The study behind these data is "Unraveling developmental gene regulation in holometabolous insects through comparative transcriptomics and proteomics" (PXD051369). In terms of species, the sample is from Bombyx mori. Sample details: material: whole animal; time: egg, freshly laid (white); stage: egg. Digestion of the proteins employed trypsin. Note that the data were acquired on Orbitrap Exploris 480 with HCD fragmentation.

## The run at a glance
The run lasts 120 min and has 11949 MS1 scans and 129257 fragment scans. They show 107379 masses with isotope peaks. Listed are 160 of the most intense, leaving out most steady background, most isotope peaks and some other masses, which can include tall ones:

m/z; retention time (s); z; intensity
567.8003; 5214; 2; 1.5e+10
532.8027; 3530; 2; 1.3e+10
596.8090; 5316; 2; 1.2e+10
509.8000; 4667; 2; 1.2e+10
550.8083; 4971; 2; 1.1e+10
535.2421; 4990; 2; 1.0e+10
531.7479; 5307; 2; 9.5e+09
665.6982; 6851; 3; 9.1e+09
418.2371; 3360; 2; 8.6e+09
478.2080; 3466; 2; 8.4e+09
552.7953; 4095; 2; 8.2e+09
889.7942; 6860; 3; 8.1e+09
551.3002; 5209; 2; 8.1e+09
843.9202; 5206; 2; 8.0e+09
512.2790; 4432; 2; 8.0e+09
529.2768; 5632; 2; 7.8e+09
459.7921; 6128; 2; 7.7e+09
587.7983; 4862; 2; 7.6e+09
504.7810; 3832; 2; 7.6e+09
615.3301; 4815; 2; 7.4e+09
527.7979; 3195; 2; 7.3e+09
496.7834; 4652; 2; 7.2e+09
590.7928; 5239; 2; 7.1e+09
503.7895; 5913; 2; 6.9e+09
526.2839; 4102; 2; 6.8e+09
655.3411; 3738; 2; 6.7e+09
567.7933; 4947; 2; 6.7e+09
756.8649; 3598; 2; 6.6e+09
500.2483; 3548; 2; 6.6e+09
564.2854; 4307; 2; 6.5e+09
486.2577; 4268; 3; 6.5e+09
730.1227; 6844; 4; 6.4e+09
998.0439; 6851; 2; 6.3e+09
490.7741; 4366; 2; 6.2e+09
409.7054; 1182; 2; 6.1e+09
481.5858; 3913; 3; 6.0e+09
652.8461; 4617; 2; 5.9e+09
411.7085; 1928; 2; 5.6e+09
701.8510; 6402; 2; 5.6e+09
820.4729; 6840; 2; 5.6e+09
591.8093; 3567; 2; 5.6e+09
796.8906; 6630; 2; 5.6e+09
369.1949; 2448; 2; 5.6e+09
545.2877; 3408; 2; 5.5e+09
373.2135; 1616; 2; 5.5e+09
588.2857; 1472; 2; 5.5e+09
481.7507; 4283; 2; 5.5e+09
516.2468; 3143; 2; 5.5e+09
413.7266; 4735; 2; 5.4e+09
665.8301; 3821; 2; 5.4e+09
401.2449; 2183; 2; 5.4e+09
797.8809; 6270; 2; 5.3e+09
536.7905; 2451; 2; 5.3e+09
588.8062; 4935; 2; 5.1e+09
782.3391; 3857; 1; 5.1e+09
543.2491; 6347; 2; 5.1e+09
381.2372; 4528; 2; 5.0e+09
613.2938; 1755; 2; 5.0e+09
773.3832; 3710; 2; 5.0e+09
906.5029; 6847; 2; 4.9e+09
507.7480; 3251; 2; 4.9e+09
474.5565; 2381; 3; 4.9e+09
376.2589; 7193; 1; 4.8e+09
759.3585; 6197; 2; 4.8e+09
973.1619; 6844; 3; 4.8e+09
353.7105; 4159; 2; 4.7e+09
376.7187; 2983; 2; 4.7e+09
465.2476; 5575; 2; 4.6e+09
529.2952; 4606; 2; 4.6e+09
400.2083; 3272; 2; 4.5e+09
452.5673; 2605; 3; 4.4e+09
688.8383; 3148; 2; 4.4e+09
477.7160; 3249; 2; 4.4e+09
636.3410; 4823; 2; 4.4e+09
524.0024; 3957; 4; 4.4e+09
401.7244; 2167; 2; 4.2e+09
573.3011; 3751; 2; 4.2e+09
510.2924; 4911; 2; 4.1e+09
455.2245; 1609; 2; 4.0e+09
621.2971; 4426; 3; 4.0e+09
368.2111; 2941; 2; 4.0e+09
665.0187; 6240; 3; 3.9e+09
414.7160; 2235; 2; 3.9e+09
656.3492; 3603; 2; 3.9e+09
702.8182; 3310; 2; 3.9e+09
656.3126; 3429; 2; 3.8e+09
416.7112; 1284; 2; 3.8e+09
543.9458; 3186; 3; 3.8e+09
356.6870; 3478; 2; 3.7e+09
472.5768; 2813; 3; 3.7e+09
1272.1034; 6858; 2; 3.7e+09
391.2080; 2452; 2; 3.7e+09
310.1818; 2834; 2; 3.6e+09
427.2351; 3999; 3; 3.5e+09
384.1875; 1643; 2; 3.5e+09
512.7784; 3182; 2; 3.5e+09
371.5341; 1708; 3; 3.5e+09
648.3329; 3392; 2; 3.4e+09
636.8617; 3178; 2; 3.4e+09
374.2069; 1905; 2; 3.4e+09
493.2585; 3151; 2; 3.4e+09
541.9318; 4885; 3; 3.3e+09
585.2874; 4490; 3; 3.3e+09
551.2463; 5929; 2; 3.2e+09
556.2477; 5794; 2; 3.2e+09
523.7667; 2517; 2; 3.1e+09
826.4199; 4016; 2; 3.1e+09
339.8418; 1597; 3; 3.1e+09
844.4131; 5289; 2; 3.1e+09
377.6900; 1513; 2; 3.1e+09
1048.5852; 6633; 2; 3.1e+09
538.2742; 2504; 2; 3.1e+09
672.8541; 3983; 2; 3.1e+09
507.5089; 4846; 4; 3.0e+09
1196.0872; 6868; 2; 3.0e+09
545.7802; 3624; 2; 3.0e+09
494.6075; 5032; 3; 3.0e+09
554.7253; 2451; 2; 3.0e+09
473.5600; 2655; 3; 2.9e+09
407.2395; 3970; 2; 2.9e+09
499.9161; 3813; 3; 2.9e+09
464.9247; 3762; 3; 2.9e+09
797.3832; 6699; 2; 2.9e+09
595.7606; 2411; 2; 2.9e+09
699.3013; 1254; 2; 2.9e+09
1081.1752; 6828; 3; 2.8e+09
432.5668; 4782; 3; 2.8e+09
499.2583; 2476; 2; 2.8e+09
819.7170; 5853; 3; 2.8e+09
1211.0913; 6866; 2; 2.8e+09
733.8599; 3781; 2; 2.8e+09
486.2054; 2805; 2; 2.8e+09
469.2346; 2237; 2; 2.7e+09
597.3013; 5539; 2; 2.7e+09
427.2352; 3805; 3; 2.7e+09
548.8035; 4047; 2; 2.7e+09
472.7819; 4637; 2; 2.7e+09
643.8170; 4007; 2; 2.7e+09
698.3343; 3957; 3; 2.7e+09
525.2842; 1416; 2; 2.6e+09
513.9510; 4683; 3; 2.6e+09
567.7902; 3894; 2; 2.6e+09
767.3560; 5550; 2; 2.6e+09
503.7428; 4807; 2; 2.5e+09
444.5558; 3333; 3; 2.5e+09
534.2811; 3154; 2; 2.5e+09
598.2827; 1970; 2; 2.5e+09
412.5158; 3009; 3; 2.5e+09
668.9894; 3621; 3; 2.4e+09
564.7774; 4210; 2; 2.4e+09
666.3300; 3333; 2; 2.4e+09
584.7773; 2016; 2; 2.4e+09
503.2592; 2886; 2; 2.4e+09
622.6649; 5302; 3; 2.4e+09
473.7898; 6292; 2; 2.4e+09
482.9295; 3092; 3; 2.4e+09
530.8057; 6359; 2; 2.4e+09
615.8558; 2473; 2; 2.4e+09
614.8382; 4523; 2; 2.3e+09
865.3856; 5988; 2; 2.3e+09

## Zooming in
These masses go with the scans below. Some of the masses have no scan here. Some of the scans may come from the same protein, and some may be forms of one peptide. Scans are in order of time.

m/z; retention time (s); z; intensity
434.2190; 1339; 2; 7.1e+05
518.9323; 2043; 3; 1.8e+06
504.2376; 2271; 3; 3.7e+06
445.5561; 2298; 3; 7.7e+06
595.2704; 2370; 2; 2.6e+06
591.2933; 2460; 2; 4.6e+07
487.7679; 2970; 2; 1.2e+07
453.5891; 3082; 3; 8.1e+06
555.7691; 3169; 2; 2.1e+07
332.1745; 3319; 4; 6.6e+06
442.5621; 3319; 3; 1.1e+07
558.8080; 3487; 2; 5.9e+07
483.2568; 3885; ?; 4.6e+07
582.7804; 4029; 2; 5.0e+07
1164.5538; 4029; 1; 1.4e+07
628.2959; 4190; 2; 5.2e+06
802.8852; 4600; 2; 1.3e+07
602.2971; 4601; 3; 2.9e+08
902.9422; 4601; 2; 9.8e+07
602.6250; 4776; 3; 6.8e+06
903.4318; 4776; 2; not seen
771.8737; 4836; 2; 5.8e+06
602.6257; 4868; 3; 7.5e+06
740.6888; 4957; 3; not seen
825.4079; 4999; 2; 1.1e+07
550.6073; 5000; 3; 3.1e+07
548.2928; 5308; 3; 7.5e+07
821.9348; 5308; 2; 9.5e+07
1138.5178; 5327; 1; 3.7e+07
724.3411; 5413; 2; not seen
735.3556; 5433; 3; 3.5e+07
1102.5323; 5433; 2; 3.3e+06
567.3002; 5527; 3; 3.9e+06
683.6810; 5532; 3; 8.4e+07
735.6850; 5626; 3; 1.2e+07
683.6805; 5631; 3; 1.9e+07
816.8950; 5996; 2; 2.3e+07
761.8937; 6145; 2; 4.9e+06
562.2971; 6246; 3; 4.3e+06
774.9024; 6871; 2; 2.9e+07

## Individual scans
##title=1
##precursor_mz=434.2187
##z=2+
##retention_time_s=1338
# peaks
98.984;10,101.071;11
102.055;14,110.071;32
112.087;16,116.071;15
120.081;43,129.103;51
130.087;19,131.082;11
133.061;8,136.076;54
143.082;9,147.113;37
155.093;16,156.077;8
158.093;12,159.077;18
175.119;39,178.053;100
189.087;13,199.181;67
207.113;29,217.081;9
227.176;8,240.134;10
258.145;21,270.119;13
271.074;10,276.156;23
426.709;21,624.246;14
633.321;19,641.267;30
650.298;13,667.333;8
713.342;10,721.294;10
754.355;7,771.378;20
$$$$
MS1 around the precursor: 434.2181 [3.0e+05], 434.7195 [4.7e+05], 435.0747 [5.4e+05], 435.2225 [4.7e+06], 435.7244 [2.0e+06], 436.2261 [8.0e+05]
Putative peptide: no confident match

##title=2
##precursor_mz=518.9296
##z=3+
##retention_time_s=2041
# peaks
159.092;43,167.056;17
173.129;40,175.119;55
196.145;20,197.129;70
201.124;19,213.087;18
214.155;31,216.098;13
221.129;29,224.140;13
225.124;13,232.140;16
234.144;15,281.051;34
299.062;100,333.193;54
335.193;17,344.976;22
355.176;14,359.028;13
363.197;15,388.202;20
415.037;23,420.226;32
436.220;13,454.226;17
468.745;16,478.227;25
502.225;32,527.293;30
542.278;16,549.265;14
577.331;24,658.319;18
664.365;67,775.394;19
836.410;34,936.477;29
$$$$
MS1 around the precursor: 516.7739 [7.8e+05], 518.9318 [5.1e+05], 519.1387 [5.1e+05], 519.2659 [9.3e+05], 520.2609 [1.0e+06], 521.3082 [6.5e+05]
Putative peptide: QIETFGSQSGK(cam)TSK - tentative
Protein: Peptidyl-prolyl cis-trans isomerase (Q5CCL3), if the peptide is right
Identified fragments: y2 = 234.144 | y3 = 335.193 | y5 = 577.331 | y6 = 664.365 | y9 = 936.477 | y9++ = 468.745 | y10++ = 542.278 | y3-H2O++ = 159.092 | y7-NH3 = 775.394 | y7-NH3++ = 388.202 | b2-H2O = 224.140 | b2-NH3 = 225.124 | b4-H2O = 454.226 | b6-H2O = 658.319 | a2 = 214.155

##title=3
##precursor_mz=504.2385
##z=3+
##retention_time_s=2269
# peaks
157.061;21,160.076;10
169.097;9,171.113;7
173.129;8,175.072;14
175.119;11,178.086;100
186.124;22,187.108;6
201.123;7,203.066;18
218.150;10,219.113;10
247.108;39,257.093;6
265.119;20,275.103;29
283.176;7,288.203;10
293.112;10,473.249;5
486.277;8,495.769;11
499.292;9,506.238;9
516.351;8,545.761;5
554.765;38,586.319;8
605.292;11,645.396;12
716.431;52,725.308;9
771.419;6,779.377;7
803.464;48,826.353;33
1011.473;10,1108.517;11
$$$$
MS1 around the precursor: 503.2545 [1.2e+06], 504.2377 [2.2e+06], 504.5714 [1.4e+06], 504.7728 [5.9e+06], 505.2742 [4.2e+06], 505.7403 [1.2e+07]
Putative peptide: SDVTPK(cam)TC(cam)ENFR - fairly confident
Protein: Peptidyl-prolyl cis-trans isomerase (Q5CCL3)
Identified fragments: y1 = 175.119 | y5 = 725.308 | y6 = 826.353 | y7 = 1011.473 | y7++ = 506.238 | y8 = 1108.517 | y8++ = 554.765 | y9++ = 605.292 | b2 = 203.066 | y8-H2O++ = 545.761 | a2 = 175.072

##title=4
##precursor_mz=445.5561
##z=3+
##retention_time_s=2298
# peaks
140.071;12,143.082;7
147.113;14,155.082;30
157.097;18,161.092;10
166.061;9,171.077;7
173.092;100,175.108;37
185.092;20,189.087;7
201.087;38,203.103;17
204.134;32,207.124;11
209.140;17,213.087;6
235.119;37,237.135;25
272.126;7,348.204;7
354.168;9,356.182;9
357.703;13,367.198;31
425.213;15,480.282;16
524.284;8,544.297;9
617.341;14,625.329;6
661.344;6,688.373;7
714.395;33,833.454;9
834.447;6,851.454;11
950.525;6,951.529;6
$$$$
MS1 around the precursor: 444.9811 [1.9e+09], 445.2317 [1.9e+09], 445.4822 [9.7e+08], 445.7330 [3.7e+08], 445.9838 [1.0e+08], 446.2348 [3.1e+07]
Putative peptide: no peptide assigned
Several fragments fit a peptide of similar m/z: AETTSTVHVHPHLYGK [z=4] - y1 = 147.113 | b2 = 201.087 | y2 = 204.134 | y3 = 367.198 | y4 = 480.282 | y5 = 617.341 | y6 = 714.395 | y7 = 851.454 | y8 = 950.525

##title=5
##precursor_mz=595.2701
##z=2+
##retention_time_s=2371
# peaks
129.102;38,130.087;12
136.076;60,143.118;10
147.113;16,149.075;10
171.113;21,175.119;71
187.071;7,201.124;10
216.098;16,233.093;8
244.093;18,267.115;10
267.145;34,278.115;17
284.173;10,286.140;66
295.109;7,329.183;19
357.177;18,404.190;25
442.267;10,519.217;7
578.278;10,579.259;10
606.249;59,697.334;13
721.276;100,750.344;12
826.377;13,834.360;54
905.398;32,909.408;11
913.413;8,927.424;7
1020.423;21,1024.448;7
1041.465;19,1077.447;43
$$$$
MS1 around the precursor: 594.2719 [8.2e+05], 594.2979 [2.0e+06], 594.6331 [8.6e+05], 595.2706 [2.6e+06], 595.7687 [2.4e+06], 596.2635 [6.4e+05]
Putative peptide: no reliable match

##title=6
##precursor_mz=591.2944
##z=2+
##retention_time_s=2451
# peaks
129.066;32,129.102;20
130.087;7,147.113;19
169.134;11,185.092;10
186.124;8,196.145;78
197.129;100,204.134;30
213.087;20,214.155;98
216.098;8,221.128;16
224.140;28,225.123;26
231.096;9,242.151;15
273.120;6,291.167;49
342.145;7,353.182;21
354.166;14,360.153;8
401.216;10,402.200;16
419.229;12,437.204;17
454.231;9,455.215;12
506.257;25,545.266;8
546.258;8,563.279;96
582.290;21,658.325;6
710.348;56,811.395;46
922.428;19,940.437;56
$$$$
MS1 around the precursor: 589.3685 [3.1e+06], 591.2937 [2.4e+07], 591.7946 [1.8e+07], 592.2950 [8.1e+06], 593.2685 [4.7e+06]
Putative peptide: QIETFGSQSGK - confident
Protein: Peptidyl-prolyl cis-trans isomerase (Q5CCL3)
Identified fragments: y1 = 147.113 | y2 = 204.134 | y3 = 291.167 | y4 = 419.229 | y5 = 506.257 | y6 = 563.279 | y7 = 710.348 | y8 = 811.395 | y9 = 940.437 | b2 = 242.151 | y1-H2O = 129.102 | y1-NH3 = 130.087 | y2-H2O = 186.124 | y4-H2O = 401.216 | y4-NH3 = 402.200 | y6-H2O = 545.266 | y6-NH3 = 546.258 | y9-H2O = 922.428 | b2-H2O = 224.140 | b2-NH3 = 225.123 | b3-H2O = 353.182 | b3-NH3 = 354.166 | b4-H2O = 454.231 | b4-NH3 = 455.215 | b6-H2O = 658.325 | a2 = 214.155 | prec-H2O++ = 582.290 | int ET-H2O = 213.087 | int SQ = 216.098 | int ET = 231.096 | int GSQ = 273.120 | int GSQS = 360.153

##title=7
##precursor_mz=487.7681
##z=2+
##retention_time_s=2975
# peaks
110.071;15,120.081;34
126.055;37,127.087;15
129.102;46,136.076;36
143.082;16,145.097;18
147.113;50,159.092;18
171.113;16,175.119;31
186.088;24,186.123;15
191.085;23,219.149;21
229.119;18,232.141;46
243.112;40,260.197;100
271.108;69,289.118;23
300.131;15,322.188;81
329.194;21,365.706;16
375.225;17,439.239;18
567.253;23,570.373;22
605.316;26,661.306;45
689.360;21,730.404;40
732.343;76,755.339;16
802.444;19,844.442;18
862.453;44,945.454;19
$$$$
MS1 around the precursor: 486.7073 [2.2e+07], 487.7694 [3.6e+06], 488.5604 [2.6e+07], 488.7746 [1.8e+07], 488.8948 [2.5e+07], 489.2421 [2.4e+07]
Putative peptide: TAIENLASR - fairly confident
Protein: CAAX prenyl protease (101739205, A0A8R2AMI0)
Identified fragments: y1 = 175.119 | y6 = 689.360 | y7 = 802.444 | a2 = 145.097

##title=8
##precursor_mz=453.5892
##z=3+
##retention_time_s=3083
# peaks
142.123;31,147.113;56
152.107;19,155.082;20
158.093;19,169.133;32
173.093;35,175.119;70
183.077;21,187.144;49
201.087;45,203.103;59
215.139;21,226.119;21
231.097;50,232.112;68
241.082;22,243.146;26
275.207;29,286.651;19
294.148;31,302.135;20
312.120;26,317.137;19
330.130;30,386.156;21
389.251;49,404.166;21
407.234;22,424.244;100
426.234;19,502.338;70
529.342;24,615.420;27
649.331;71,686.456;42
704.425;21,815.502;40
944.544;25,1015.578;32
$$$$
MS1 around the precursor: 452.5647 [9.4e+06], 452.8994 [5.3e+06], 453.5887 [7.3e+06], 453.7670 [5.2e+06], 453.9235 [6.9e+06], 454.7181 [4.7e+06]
Putative peptide: LTEAEEAIINKK - confident
Protein: 40S ribosomal protein S8 (RpS8, Q5UAN6)
Identified fragments: y1 = 147.113 | y2 = 275.207 | y3 = 389.251 | y4 = 502.338 | y5 = 615.420 | y6 = 686.456 | y7 = 815.502 | y8 = 944.544 | y9 = 1015.578 | b2 = 215.139 | a2 = 187.144 | int TEA = 302.135 | int EAE-H2O = 312.120 | int EAE = 330.130

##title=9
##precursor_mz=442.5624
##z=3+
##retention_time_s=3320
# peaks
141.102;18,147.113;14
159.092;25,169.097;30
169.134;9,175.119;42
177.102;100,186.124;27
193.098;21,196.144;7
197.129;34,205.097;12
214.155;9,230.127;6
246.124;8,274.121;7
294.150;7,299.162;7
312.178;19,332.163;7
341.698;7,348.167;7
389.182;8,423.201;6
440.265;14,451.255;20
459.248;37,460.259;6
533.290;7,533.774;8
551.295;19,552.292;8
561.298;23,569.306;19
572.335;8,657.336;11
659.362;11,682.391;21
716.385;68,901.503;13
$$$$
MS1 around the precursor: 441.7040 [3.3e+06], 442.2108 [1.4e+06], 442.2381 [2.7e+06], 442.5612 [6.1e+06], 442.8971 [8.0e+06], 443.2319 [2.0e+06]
Putative peptide: GFGYK(cam)GSIFHR - fairly confident
Protein: Peptidyl-prolyl cis-trans isomerase (Q5CCL3)
Identified fragments: y1 = 175.119 | y2 = 312.178 | y3 = 459.248 | y3++ = 230.127 | y4 = 572.335 | y5 = 659.362 | y6 = 716.385 | y7 = 901.503 | y7++ = 451.255 | y9++ = 561.298 | b2 = 205.097 | y9-H2O++ = 552.292 | a2 = 177.102

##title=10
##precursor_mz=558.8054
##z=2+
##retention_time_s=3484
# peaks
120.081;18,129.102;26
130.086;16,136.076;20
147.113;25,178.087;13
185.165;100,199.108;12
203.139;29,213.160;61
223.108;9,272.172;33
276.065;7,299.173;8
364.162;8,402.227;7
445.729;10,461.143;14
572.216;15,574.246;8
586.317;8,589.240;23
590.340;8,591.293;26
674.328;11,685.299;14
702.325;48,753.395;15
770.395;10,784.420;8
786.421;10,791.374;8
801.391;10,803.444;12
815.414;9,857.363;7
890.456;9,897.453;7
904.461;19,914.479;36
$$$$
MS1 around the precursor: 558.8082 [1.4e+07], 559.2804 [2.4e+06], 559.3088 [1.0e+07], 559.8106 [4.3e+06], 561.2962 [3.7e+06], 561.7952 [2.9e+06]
Putative peptide: IVIKDC(cam)GQIA - fairly confident
Protein: Peptidyl-prolyl cis-trans isomerase (Q5CCL3)
Identified fragments: y2 = 203.139 | y7 = 791.374 | y8 = 904.461 | b2 = 213.160 | b7 = 786.421 | b8 = 914.479 | b8-NH3 = 897.453 | a2 = 185.165 | int GQI = 299.173 | int DC(cam)GQ = 461.143

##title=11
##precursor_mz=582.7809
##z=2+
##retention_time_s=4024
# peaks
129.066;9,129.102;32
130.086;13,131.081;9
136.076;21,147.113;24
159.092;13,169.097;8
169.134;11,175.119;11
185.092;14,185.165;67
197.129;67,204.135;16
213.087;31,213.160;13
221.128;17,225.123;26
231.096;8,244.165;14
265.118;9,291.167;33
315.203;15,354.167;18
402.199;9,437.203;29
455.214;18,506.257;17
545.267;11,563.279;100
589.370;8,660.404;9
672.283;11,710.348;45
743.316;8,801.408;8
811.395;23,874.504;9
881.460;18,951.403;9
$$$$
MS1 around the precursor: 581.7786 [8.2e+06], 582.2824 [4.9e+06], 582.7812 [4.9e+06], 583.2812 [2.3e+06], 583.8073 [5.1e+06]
Against scan 6, the neutral mass is about 17.03 Da lighter. Shared peaks include scan 6's y1, y2, y3, y5, y6, y7 and y8. Shifted by that mass: that scan's b2 to 225.123.
Putative peptide: (pyro)-QIETFGSQSGK - confident
Protein: Peptidyl-prolyl cis-trans isomerase (Q5CCL3)
Identified fragments: y1 = 147.113 | y2 = 204.135 | y3 = 291.167 | y5 = 506.257 | y6 = 563.279 | y7 = 710.348 | y8 = 811.395 | b2 = 225.123 | b3 = 354.167 | b4 = 455.214 | y1-H2O = 129.102 | y1-NH3 = 130.086 | y4-NH3 = 402.199 | y6-H2O = 545.267 | b4-H2O = 437.203 | a2 = 197.129 | int ET-H2O = 213.087 | int ET = 231.096

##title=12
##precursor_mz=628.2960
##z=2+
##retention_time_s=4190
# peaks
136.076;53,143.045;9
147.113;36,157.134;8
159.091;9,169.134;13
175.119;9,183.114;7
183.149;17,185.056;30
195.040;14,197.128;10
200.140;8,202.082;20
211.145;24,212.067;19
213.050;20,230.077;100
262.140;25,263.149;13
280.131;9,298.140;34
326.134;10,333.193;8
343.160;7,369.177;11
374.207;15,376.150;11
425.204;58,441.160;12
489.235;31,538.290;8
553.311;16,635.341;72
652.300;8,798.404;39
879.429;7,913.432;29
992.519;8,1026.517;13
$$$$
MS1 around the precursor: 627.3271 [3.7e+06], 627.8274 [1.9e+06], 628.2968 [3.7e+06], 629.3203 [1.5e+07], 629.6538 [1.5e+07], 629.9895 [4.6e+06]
Putative peptide: DNLDYPIYDK - confident
Protein: CAAX prenyl protease (101739205, A0A8R2AMI0)
Identified fragments: y1 = 147.113 | y2 = 262.140 | y3 = 425.204 | y4 = 538.290 | y5 = 635.341 | y6 = 798.404 | y7 = 913.432 | y8 = 1026.517 | b2 = 230.077 | b3 = 343.160 | b2-H2O = 212.067 | b2-NH3 = 213.050 | b3-NH3 = 326.134 | b4-NH3 = 441.160 | a2 = 202.082 | int PI-CO = 183.149 | int PI = 211.145 | int YPI = 374.207 | int DYP = 376.150 | int LDYP = 489.235 | Imm-Y = 136.076

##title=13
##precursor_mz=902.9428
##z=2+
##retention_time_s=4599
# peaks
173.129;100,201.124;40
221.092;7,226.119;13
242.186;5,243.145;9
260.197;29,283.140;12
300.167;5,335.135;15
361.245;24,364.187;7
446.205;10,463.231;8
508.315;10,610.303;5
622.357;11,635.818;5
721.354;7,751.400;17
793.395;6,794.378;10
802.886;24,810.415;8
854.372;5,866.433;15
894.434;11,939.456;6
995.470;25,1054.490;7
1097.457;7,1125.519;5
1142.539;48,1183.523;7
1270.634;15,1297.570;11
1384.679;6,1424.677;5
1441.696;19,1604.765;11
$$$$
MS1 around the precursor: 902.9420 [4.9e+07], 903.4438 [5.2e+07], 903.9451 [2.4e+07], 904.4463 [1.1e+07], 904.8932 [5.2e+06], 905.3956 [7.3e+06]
Putative peptide: SIYGNKFEDENFTLK - confident
Protein: Peptidyl-prolyl cis-trans isomerase (Q5CCL3)
Identified fragments: y2 = 260.197 | y3 = 361.245 | y4 = 508.315 | y5 = 622.357 | y6 = 751.400 | y7 = 866.433 | y8 = 995.470 | y9 = 1142.539 | y10 = 1270.634 | y10++ = 635.818 | y11 = 1384.679 | y12 = 1441.696 | y12++ = 721.354 | y13 = 1604.765 | y13++ = 802.886 | b2 = 201.124 | b3 = 364.187 | b7 = 810.415 | b8 = 939.456 | b9 = 1054.490 | b10 = 1183.523 | b11 = 1297.570 | y2-H2O = 242.186 | y9-NH3 = 1125.519 | y12-NH3 = 1424.677 | y13-NH3++ = 794.378 | b7-NH3 = 793.395 | a2 = 173.129 | prec-NH3++ = 894.434 | int YG = 221.092 | int NK = 243.145 | int GNK = 300.167 | int YGN = 335.135 | int YGNK = 463.231

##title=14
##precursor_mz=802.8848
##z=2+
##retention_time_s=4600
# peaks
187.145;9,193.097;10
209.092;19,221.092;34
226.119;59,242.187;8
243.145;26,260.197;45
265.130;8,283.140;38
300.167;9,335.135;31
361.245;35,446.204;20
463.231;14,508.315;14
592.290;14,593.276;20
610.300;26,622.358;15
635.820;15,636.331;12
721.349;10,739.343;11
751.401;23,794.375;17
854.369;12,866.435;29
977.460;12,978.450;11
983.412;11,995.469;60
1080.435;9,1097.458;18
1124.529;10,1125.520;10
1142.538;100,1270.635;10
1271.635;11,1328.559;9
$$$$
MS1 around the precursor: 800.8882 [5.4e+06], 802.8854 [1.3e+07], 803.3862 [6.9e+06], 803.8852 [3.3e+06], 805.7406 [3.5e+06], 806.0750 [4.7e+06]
Against scan 13, this peptide measures about 200.12 Da lighter. The two peak together, so the shorter may have broken off the longer in the ion source. Recurring here: scan 13's y5, y6, y7, y8, y9, y10, y10++ and y12++. Shifted by that mass: that scan's b7 to 610.300 (b5 here), b8 to 739.343 (b6 here), b9 to 854.369 (b7 here), b10 to 983.412 (b8 here), b11 to 1097.458 (b9 here).
Putative peptide: YGNKFEDENFTLK - confident
Protein: Peptidyl-prolyl cis-trans isomerase (Q5CCL3)
Identified fragments: y2 = 260.197 | y3 = 361.245 | y4 = 508.315 | y5 = 622.358 | y6 = 751.401 | y7 = 866.435 | y8 = 995.469 | y9 = 1142.538 | y10 = 1270.635 | y10++ = 635.820 | y12++ = 721.349 | b2 = 221.092 | b3 = 335.135 | b4 = 463.231 | b5 = 610.300 | b6 = 739.343 | b7 = 854.369 | b8 = 983.412 | b9 = 1097.458 | y2-H2O = 242.187 | y8-H2O = 977.460 | y8-NH3 = 978.450 | y9-H2O = 1124.529 | y9-NH3 = 1125.520 | b4-NH3 = 446.204 | b5-H2O = 592.290 | b5-NH3 = 593.276 | b9-NH3 = 1080.435 | a2 = 193.097 | prec-NH3++ = 794.375 | int NK = 243.145 | int GNK = 300.167 | y10 13C = 1271.635

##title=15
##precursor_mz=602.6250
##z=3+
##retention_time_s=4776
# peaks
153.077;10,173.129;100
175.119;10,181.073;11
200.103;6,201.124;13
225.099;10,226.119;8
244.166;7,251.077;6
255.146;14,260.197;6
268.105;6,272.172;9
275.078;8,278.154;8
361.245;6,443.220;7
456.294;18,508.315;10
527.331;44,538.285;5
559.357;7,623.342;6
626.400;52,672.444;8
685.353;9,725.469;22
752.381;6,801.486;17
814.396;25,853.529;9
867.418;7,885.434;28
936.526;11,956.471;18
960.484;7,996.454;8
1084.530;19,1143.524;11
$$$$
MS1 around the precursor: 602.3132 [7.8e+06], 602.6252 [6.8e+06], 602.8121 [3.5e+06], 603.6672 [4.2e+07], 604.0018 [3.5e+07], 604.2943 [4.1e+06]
Relative to scan 13, this peptide measures about 0.98 Da heavier. Shared peaks include scan 13's b2, y2, y3 and y4. Moved by the same mass: that scan's y5 to 623.342, y6 to 752.381, y7 to 867.418, y8 to 996.454, y9 to 1143.524.
Putative peptide: SIYGNKFEDEN(deam)FTLK - confident
Protein: Peptidyl-prolyl cis-trans isomerase (Q5CCL3)
Identified fragments: y2 = 260.197 | y3 = 361.245 | y4 = 508.315 | y5 = 623.342 | y6 = 752.381 | y7 = 867.418 | y8 = 996.454 | y9 = 1143.524 | b2 = 201.124 | a2 = 173.129

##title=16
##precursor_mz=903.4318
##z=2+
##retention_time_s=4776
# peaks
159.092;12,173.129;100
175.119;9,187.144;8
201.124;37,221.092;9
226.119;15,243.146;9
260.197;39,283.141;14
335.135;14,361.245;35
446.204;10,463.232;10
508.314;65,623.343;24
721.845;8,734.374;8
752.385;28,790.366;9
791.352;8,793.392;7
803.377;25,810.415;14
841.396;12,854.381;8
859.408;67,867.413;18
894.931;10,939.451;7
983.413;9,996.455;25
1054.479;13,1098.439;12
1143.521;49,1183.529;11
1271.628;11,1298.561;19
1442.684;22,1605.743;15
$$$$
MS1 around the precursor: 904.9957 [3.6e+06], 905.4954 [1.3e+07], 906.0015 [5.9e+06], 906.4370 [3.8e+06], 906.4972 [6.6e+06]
The same neutral mass as scan 15, at another charge and at about the same time. The peaks in common include that scan's y2, y3, y4, y5, y6, y7, y8 and y9.
Putative peptide: SIYGNKFEDEN(deam)FTLK - confident
Protein: Peptidyl-prolyl cis-trans isomerase (Q5CCL3)
Identified fragments: y2 = 260.197 | y3 = 361.245 | y4 = 508.314 | y5 = 623.343 | y6 = 752.385 | y7 = 867.413 | y8 = 996.455 | y9 = 1143.521 | y10 = 1271.628 | y12 = 1442.684 | y12++ = 721.845 | y13 = 1605.743 | y13++ = 803.377 | b2 = 201.124 | b7 = 810.415 | b8 = 939.451 | b9 = 1054.479 | b10 = 1183.529 | b11 = 1298.561 | y6-H2O = 734.374 | b7-NH3 = 793.392 | a2 = 173.129 | int YG = 221.092 | int NK = 243.146 | int YGN = 335.135 | int YGNK = 463.232

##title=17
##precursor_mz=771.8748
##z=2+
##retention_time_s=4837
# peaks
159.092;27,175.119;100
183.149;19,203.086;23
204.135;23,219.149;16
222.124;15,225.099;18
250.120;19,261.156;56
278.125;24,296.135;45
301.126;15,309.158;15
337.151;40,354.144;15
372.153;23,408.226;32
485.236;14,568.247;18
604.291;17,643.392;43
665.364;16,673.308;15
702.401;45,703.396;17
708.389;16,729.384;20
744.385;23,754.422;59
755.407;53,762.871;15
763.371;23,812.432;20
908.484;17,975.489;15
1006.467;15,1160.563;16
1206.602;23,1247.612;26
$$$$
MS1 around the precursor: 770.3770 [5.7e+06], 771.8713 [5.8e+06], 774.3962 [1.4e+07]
Putative peptide: SAHSNAYFSGLFGGK - fairly confident
Protein: CAAX prenyl protease (101739205, A0A8R2AMI0)
Identified fragments: y2 = 204.135 | y3 = 261.156 | y4 = 408.226 | y7 = 665.364 | y8 = 812.432 | y9 = 975.489 | y11 = 1160.563 | y12 = 1247.612 | b3 = 296.135 | b6 = 568.247 | b3-H2O = 278.125 | prec-H2O++ = 762.871 | prec-H2O++ 13C = 763.371

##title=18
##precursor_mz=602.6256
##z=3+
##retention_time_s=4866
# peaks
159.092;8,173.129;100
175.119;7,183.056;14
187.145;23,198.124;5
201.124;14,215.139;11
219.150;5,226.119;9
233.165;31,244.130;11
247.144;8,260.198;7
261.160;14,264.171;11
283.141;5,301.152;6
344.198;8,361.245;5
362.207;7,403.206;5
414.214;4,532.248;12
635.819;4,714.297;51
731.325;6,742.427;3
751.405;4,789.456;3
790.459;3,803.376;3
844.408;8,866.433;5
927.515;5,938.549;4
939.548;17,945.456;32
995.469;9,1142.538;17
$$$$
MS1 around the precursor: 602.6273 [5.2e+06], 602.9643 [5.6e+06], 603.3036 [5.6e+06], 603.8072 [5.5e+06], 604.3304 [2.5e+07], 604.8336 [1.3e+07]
The same precursor as scan 15. A modification may sit on another residue here, which would move the fragments between the two sites. The peaks in common include scan 15's b2, y2 and y3.
Putative peptide: SIYGN(deam)KFEDENFTLK - fairly confident
Protein: Peptidyl-prolyl cis-trans isomerase (Q5CCL3)
Identified fragments: y2 = 260.198 | y3 = 361.245 | y6 = 751.405 | y7 = 866.433 | y8 = 995.469 | y9 = 1142.538 | y10++ = 635.819 | y13++ = 803.376 | b2 = 201.124 | a2 = 173.129 | int TL-CO = 187.145 | int TL = 215.139 | int N(deam)K = 244.130 | int GN(deam)K = 301.152 | int FTL-H2O = 344.198 | int FTL = 362.207

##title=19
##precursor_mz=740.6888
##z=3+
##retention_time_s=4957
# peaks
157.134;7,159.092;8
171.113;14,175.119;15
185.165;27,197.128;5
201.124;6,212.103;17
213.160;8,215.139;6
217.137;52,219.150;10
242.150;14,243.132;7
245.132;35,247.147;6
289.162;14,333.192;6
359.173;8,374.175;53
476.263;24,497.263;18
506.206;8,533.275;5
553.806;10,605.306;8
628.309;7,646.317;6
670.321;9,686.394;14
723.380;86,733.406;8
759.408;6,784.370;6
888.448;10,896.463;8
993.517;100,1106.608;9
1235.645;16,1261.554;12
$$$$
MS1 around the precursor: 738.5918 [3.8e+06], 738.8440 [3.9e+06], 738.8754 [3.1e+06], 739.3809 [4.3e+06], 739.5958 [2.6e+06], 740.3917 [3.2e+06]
Putative peptide: VIPNFM(ox)LQGGDFTNHNGTGGK - fairly confident
Protein: Peptidyl-prolyl cis-trans isomerase (Q5CCL3)
Identified fragments: y7 = 670.321 | y8 = 784.370 | y13 = 1261.554 | b2 = 213.160 | a2 = 185.165
Probable co-eluting peptide: MIELPYKEPGFR [z=2] - y1 = 175.119 | b2 = 245.132 | b3 = 374.175 | y4 = 476.263 | y5 = 605.306 | y7 = 896.463 | y8 = 993.517 | y10 = 1235.645

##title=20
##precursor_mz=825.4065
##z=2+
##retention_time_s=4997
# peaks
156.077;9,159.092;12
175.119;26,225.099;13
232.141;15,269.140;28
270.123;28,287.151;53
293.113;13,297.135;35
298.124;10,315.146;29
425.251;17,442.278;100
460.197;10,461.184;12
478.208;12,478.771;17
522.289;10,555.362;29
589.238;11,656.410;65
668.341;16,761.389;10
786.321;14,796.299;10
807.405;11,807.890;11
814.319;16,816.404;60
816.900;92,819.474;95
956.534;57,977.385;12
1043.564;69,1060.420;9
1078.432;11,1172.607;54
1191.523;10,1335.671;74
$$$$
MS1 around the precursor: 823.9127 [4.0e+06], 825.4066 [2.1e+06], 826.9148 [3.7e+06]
Putative peptide: QWYESHYTLPLGR - confident
Protein: 40S ribosomal protein S8 (RpS8, Q5UAN6)
Identified fragments: y1 = 175.119 | y2 = 232.141 | y4 = 442.278 | y5 = 555.362 | y6 = 656.410 | y7 = 819.474 | y8 = 956.534 | y8++ = 478.771 | y9 = 1043.564 | y9++ = 522.289 | y10 = 1172.607 | y11 = 1335.671 | y11++ = 668.341 | b2 = 315.146 | b3 = 478.208 | y4-NH3 = 425.251 | b2-H2O = 297.135 | b3-H2O = 460.197 | b3-NH3 = 461.184 | b4-H2O = 589.238 | b6-NH3 = 814.319 | b7-NH3 = 977.385 | b8-NH3 = 1078.432 | b9-NH3 = 1191.523 | a2 = 287.151 | prec-H2O++ = 816.404 | prec-NH3++ = 816.900 | int SH = 225.099 | int YE = 293.113 | Imm-W = 159.092

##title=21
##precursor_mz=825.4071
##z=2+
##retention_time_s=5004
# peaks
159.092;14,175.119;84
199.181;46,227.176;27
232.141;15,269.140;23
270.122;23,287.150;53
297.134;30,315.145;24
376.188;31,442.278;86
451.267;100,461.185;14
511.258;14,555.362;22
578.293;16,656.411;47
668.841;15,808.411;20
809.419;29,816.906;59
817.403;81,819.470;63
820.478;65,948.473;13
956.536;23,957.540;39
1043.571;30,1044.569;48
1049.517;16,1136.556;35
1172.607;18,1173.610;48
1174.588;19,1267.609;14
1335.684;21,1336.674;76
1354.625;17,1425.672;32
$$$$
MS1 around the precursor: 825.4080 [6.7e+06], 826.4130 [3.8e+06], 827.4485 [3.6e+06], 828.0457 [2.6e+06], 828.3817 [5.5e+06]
The same precursor as scan 20 and at about the same time. Recurring here: scan 20's y2, y4, y5, y6, y7, y8, y9 and y10.
Putative peptide: QWYESHYTLPLGR - confident
Protein: 40S ribosomal protein S8 (RpS8, Q5UAN6)
Identified fragments: y1 = 175.119 | y2 = 232.141 | y4 = 442.278 | y5 = 555.362 | y6 = 656.411 | y7 = 819.470 | y8 = 956.536 | y9 = 1043.571 | y10 = 1172.607 | b2 = 315.145 | y10-NH3++ = 578.293 | b2-H2O = 297.134 | b3-NH3 = 461.185 | a2 = 287.150 | Imm-W = 159.092 | y7 13C = 820.478

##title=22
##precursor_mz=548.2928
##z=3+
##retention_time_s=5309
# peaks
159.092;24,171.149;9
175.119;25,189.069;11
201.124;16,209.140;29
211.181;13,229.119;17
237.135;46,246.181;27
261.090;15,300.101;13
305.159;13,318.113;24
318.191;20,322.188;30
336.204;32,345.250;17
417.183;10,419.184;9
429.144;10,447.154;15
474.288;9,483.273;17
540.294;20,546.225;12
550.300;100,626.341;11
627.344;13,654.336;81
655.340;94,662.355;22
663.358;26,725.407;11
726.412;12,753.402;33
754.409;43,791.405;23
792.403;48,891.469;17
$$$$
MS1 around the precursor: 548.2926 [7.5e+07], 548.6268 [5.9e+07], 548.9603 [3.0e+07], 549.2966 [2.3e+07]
Putative peptide: HVVFGNVVEGMEVVK - confident
Protein: Peptidyl-prolyl cis-trans isomerase (Q5CCL3)
Identified fragments: y2 = 246.181 | y3 = 345.250 | y4 = 474.288 | y6 = 662.355 | y7 = 791.405 | b2 = 237.135 | b3 = 336.204 | b4 = 483.273 | b5 = 540.294 | b6 = 654.336 | b7 = 753.402 | b3-H2O = 318.191 | a2 = 209.140 | a6 = 626.341 | a7 = 725.407 | int EGM-H2O = 300.101 | int EGM = 318.113 | int VEGM = 417.183 | int EGME = 447.154

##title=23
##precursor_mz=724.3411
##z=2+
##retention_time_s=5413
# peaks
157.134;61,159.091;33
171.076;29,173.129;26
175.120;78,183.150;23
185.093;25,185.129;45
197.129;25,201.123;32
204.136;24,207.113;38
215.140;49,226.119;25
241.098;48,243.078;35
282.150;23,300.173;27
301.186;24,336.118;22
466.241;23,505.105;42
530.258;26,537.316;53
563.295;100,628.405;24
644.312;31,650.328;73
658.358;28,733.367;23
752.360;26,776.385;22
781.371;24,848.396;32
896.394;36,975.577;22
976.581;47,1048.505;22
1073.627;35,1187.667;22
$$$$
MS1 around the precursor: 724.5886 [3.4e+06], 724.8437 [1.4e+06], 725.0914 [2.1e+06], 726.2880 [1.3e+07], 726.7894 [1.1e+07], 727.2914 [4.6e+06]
Putative peptide: unknown

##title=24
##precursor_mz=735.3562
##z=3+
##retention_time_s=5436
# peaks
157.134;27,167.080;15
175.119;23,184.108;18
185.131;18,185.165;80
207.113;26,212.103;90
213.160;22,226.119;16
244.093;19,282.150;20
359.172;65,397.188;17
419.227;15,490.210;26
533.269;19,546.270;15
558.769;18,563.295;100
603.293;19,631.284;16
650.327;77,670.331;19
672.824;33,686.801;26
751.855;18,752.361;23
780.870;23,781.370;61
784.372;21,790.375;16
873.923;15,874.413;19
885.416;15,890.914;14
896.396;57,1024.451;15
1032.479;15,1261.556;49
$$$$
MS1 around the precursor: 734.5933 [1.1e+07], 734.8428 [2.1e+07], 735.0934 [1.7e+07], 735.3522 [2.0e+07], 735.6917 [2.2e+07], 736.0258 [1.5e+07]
Against scan 19, this peptide measures about 16.00 Da lighter. The peaks in common include that scan's b2, y7, y8 and y13.
Putative peptide: VIPNFMLQGGDFTNHNGTGGK - confident
Protein: Peptidyl-prolyl cis-trans isomerase (Q5CCL3)
Identified fragments: y5 = 419.227 | y6 = 533.269 | y7 = 670.331 | y8 = 784.372 | y9 = 885.416 | y10 = 1032.479 | y13 = 1261.556 | y13++ = 631.284 | y15++ = 751.855 | y17++ = 890.914 | b2 = 213.160 | y14-NH3++ = 686.801 | a2 = 185.165 | int PNF = 359.172 | int PNFM = 490.210 | y15++ 13C = 752.361

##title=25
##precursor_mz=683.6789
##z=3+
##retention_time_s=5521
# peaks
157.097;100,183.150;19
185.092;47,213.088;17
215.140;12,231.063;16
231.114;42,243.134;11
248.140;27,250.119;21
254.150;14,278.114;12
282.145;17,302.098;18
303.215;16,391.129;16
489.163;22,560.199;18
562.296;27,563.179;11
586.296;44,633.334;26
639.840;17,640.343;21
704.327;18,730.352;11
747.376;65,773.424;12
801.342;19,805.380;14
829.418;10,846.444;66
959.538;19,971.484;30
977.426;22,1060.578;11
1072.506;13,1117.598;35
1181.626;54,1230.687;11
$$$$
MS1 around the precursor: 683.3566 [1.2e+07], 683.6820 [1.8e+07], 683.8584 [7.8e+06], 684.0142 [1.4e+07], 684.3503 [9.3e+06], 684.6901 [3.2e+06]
Putative peptide: EFNDALELGTIVNASGDRK - leaning
Identified fragments: y2 = 303.215 | y5 = 562.296 | y6 = 633.334 | y7 = 747.376 | y8 = 846.444 | y9 = 959.538 | y10 = 1060.578 | y11 = 1117.598 | y12 = 1230.687 | y7-NH3 = 730.352 | y8-NH3 = 829.418 | b4-NH3 = 489.163 | b5-NH3 = 560.199 | b7-H2O = 801.342 | b10-H2O = 1072.506

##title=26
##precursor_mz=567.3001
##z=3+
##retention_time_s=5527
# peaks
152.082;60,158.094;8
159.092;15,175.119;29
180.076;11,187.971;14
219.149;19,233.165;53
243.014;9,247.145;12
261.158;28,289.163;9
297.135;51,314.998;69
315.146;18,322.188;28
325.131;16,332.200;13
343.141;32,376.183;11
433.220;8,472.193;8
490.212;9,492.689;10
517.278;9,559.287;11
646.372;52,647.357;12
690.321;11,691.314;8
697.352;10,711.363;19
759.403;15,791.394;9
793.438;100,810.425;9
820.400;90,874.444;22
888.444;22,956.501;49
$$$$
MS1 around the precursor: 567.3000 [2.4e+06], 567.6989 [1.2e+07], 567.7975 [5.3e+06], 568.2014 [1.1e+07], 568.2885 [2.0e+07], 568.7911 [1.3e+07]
Putative peptide: (cam)-HVVFGNVVEGMEVVK - doubtful; else H(cam)VVFGNVVEGMEVVK - doubtful
Protein: Peptidyl-prolyl cis-trans isomerase (Q5CCL3), if the peptide is right
Identified fragments (top candidate): y7 = 791.394 | b6 = 711.363 | b7 = 810.425

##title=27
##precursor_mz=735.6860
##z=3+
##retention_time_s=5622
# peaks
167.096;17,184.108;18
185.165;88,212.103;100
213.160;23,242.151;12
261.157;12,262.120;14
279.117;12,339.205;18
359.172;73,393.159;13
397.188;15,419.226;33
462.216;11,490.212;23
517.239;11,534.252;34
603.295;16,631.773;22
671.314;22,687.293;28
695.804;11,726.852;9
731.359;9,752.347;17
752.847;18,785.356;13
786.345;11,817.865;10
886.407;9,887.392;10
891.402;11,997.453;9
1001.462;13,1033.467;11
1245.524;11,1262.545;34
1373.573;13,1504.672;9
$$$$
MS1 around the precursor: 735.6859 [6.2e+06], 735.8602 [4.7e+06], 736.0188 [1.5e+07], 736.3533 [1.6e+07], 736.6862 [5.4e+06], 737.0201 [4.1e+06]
Against scan 24, this peptide measures about 0.99 Da heavier. Recurring here: that scan's b2 and y5. Shifted by that mass: scan 24's y6 to 534.252, y7 to 671.314, y8 to 785.356, y9 to 886.407, y10 to 1033.467.
Putative peptide: VIPNFMLQGGDFTNHN(deam)GTGGK - confident
Protein: Peptidyl-prolyl cis-trans isomerase (Q5CCL3)
Identified fragments: y3 = 261.157 | y5 = 419.226 | y6 = 534.252 | y7 = 671.314 | y8 = 785.356 | y9 = 886.407 | y10 = 1033.467 | y10++ = 517.239 | y13 = 1262.545 | y13++ = 631.773 | y14++ = 695.804 | y15++ = 752.347 | y16++ = 817.865 | y17++ = 891.402 | b2 = 213.160 | b19++ = 1001.462 | y13-NH3 = 1245.524 | y14-NH3 = 1373.573 | y14-NH3++ = 687.293 | a2 = 185.165 | int PN-CO = 184.108 | int PN = 212.103 | int LQ = 242.151 | int NF = 262.120 | int FM = 279.117 | int PNF = 359.172 | int NFM = 393.159 | int PNFM = 490.212 | int PNFML = 603.295 | int PNFMLQ = 731.359 | y15++ 13C = 752.847

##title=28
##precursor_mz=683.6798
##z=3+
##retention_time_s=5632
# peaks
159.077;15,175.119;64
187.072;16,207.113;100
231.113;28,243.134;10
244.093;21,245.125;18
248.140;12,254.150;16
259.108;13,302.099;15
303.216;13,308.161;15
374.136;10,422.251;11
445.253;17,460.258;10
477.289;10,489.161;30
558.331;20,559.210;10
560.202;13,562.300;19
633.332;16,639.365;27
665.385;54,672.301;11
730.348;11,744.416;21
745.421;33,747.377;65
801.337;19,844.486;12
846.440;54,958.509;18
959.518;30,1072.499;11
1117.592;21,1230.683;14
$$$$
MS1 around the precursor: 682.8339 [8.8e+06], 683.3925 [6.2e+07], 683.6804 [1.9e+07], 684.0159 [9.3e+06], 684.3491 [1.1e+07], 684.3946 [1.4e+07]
Putative peptide: EFNDALELGTIVNASGDRK - tentative
Identified fragments: y2 = 303.216 | y5 = 562.300 | y6 = 633.332 | y7 = 747.377 | y8 = 846.440 | y9 = 959.518 | y11 = 1117.592 | y12 = 1230.683 | y6-H2O++ = 308.161 | y7-NH3 = 730.348 | b2-H2O = 259.108 | b3-NH3 = 374.136 | b4-NH3 = 489.161 | b5-H2O = 559.210 | b5-NH3 = 560.202 | b6-H2O = 672.301 | b7-H2O = 801.337 | b10-H2O = 1072.499 | int GT = 159.077 | int DA = 187.072 | int LE = 243.134

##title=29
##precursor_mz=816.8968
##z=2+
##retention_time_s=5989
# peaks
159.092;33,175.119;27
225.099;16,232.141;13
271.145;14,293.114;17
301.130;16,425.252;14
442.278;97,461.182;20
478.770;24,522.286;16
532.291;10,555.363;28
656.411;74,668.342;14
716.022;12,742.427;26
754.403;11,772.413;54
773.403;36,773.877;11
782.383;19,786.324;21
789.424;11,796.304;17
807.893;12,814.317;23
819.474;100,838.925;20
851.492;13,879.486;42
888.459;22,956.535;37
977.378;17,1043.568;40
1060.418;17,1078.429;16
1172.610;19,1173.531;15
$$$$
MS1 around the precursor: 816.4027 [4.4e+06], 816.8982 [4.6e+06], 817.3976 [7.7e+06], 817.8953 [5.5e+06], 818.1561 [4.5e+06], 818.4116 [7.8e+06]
Compared with scan 20, the neutral mass is about 17.02 Da lighter. The peaks in common include that scan's y6, y7, y8, y8++, y9, y9++, y10 and y11++. Moved by the same mass: scan 20's b3 to 461.182.
Putative peptide: (pyro)-QWYESHYTLPLGR - confident
Protein: 40S ribosomal protein S8 (RpS8, Q5UAN6)
Identified fragments: y1 = 175.119 | y2 = 232.141 | y4 = 442.278 | y5 = 555.363 | y6 = 656.411 | y7 = 819.474 | y8 = 956.535 | y8++ = 478.770 | y9 = 1043.568 | y9++ = 522.286 | y10 = 1172.610 | y11++ = 668.342 | b3 = 461.182 | b6 = 814.317 | b7 = 977.378 | b8 = 1078.429 | y4-NH3 = 425.252 | b6-H2O = 796.304 | b8-H2O = 1060.418 | a6 = 786.324 | prec-H2O++ = 807.893 | int SH = 225.099 | int YE = 293.114 | int HY = 301.130 | Imm-W = 159.092

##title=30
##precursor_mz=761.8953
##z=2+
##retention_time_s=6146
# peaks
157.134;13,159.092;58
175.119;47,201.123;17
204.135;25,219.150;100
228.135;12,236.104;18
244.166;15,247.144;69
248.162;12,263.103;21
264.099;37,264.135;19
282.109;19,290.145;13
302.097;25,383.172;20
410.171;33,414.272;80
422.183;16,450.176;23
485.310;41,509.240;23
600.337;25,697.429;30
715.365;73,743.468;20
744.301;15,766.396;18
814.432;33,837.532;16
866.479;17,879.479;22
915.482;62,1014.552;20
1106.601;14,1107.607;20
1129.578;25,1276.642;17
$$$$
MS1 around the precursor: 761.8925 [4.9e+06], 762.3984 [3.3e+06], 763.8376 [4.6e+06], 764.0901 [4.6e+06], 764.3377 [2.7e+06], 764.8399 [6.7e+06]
Putative peptide: VFFDVTVDDAPLGK - confident
Protein: Peptidyl-prolyl cis-trans isomerase (Q5CCL3)
Identified fragments: y2 = 204.135 | y4 = 414.272 | y5 = 485.310 | y6 = 600.337 | y7 = 715.365 | y8 = 814.432 | y9 = 915.482 | y10 = 1014.552 | y11 = 1129.578 | y12 = 1276.642 | b2 = 247.144 | b4 = 509.240 | a2 = 219.150 | int VT = 201.123 | int FD = 263.103 | int DDA = 302.097 | int FFD = 410.171

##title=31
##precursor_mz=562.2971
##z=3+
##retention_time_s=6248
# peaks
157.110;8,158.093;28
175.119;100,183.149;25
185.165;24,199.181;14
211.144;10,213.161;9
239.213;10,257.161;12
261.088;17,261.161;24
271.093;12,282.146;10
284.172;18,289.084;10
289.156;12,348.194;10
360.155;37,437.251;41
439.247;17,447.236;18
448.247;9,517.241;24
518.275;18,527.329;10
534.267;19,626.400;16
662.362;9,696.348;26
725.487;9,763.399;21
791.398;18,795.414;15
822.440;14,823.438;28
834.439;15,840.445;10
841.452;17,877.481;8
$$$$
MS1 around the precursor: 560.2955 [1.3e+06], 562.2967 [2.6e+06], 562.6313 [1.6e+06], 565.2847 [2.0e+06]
Putative peptide: (ac)-HVVFGNVVEGMEVVK - doubtful
Protein: Peptidyl-prolyl cis-trans isomerase (Q5CCL3), if the peptide is right
Identified fragments: y6 = 662.362 | y7 = 791.398 | b6 = 696.348 | b7 = 795.414

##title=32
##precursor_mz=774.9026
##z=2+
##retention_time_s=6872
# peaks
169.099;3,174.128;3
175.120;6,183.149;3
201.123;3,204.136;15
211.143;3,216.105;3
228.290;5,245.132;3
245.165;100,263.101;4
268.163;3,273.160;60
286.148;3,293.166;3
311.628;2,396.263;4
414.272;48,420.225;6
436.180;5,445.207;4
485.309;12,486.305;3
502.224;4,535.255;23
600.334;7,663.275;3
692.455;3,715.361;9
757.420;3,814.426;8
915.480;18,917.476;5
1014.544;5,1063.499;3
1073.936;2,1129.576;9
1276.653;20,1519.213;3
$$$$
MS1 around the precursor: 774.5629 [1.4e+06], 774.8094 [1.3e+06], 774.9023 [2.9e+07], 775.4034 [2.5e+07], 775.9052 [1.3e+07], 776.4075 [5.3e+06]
Relative to scan 30, this peptide measures about 26.01 Da heavier. Recurring here: scan 30's y5, y6, y7, y8, y9, y10, y11 and y12. Moved by the same mass: scan 30's b2 to 273.160, b4 to 535.255.
Putative peptide: (+26)-VFFDVTVDDAPLGK - fairly confident
Protein: Peptidyl-prolyl cis-trans isomerase (Q5CCL3)
Identified fragments: y2 = 204.136 | y4 = 414.272 | y5 = 485.309 | y6 = 600.334 | y7 = 715.361 | y8 = 814.426 | y9 = 915.480 | y10 = 1014.544 | y11 = 1129.576 | y12 = 1276.653 | b2 = 273.160 | b3 = 420.225 | b4 = 535.255 | y4-H2O = 396.263 | a2 = 245.165 | int AP = 169.099 | int PL-CO = 183.149 | int VT = 201.123 | int PL = 211.143 | int FD = 263.101 | int PLG = 268.163

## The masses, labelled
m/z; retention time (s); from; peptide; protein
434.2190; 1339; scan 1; unknown; -
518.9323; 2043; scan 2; QIETFGSQSGK(cam)TSK (only a guess); Peptidyl-prolyl cis-trans isomerase (Q5CCL3), if the peptide is right
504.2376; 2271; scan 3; SDVTPK(cam)TC(cam)ENFR; Peptidyl-prolyl cis-trans isomerase (Q5CCL3)
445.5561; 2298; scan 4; unknown; -
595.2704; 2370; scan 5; unknown; -
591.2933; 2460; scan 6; QIETFGSQSGK; Peptidyl-prolyl cis-trans isomerase (Q5CCL3)
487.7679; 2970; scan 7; TAIENLASR; CAAX prenyl protease (A0A8R2AMI0)
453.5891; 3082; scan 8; LTEAEEAIINKK; RpS8
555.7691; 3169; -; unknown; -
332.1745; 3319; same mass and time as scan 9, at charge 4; GFGYK(cam)GSIFHR; Peptidyl-prolyl cis-trans isomerase (Q5CCL3)
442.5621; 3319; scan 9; GFGYK(cam)GSIFHR; Peptidyl-prolyl cis-trans isomerase (Q5CCL3)
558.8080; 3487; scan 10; IVIKDC(cam)GQIA; Peptidyl-prolyl cis-trans isomerase (Q5CCL3)
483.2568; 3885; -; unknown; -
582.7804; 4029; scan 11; (pyro)-QIETFGSQSGK; Peptidyl-prolyl cis-trans isomerase (Q5CCL3)
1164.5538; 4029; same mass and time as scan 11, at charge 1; (pyro)-QIETFGSQSGK; Peptidyl-prolyl cis-trans isomerase (Q5CCL3)
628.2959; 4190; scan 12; DNLDYPIYDK; CAAX prenyl protease (A0A8R2AMI0)
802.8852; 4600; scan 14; YGNKFEDENFTLK; Peptidyl-prolyl cis-trans isomerase (Q5CCL3)
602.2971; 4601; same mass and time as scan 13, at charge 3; SIYGNKFEDENFTLK; Peptidyl-prolyl cis-trans isomerase (Q5CCL3)
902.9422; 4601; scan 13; SIYGNKFEDENFTLK; Peptidyl-prolyl cis-trans isomerase (Q5CCL3)
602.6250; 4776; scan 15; SIYGNKFEDEN(deam)FTLK; Peptidyl-prolyl cis-trans isomerase (Q5CCL3)
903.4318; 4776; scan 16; SIYGNKFEDEN(deam)FTLK; Peptidyl-prolyl cis-trans isomerase (Q5CCL3)
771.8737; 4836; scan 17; SAHSNAYFSGLFGGK; CAAX prenyl protease (A0A8R2AMI0)
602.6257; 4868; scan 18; SIYGN(deam)KFEDENFTLK; Peptidyl-prolyl cis-trans isomerase (Q5CCL3)
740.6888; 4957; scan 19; VIPNFM(ox)LQGGDFTNHNGTGGK; Peptidyl-prolyl cis-trans isomerase (Q5CCL3)
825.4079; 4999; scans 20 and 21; QWYESHYTLPLGR; RpS8
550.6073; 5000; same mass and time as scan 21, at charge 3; QWYESHYTLPLGR; RpS8
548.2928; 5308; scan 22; HVVFGNVVEGMEVVK; Peptidyl-prolyl cis-trans isomerase (Q5CCL3)
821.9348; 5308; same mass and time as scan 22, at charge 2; HVVFGNVVEGMEVVK; Peptidyl-prolyl cis-trans isomerase (Q5CCL3)
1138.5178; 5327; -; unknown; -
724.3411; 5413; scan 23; unknown; -
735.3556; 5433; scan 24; VIPNFMLQGGDFTNHNGTGGK; Peptidyl-prolyl cis-trans isomerase (Q5CCL3)
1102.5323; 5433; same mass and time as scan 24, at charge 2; VIPNFMLQGGDFTNHNGTGGK; Peptidyl-prolyl cis-trans isomerase (Q5CCL3)
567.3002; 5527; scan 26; (cam)-HVVFGNVVEGMEVVK (only a guess); Peptidyl-prolyl cis-trans isomerase (Q5CCL3), if the peptide is right
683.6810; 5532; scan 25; EFNDALELGTIVNASGDRK (uncertain); -
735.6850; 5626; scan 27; VIPNFMLQGGDFTNHN(deam)GTGGK; Peptidyl-prolyl cis-trans isomerase (Q5CCL3)
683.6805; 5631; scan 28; EFNDALELGTIVNASGDRK (only a guess); -
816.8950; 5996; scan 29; (pyro)-QWYESHYTLPLGR; RpS8
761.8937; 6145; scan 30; VFFDVTVDDAPLGK; Peptidyl-prolyl cis-trans isomerase (Q5CCL3)
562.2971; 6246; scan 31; (ac)-HVVFGNVVEGMEVVK (only a guess); Peptidyl-prolyl cis-trans isomerase (Q5CCL3), if the peptide is right
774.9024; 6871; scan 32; (+26)-VFFDVTVDDAPLGK; Peptidyl-prolyl cis-trans isomerase (Q5CCL3)

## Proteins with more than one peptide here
- Scans 3, 6, 9, 10, 11, 13, 14, 15, 16, 18, 19, 22, 24, 27, 30 and 32: 9 peptides of Peptidyl-prolyl cis-trans isomerase (Q5CCL3). These scans cover residues 6-19, 26-37, 45-91, 126-151 and 156-165 of its 165 residues. Scans 2, 26 and 31 may belong here too.
- Scans 7, 12 and 17: 3 peptides of CAAX prenyl protease (101739205, A0A8R2AMI0). These scans cover residues 225-233, 250-264 and 404-413 of its 442 residues.
- Scans 8, 20, 21 and 29: 2 peptides of 40S ribosomal protein S8 (RpS8, Q5UAN6). These scans cover residues 111-123 and 129-140 of its 208 residues.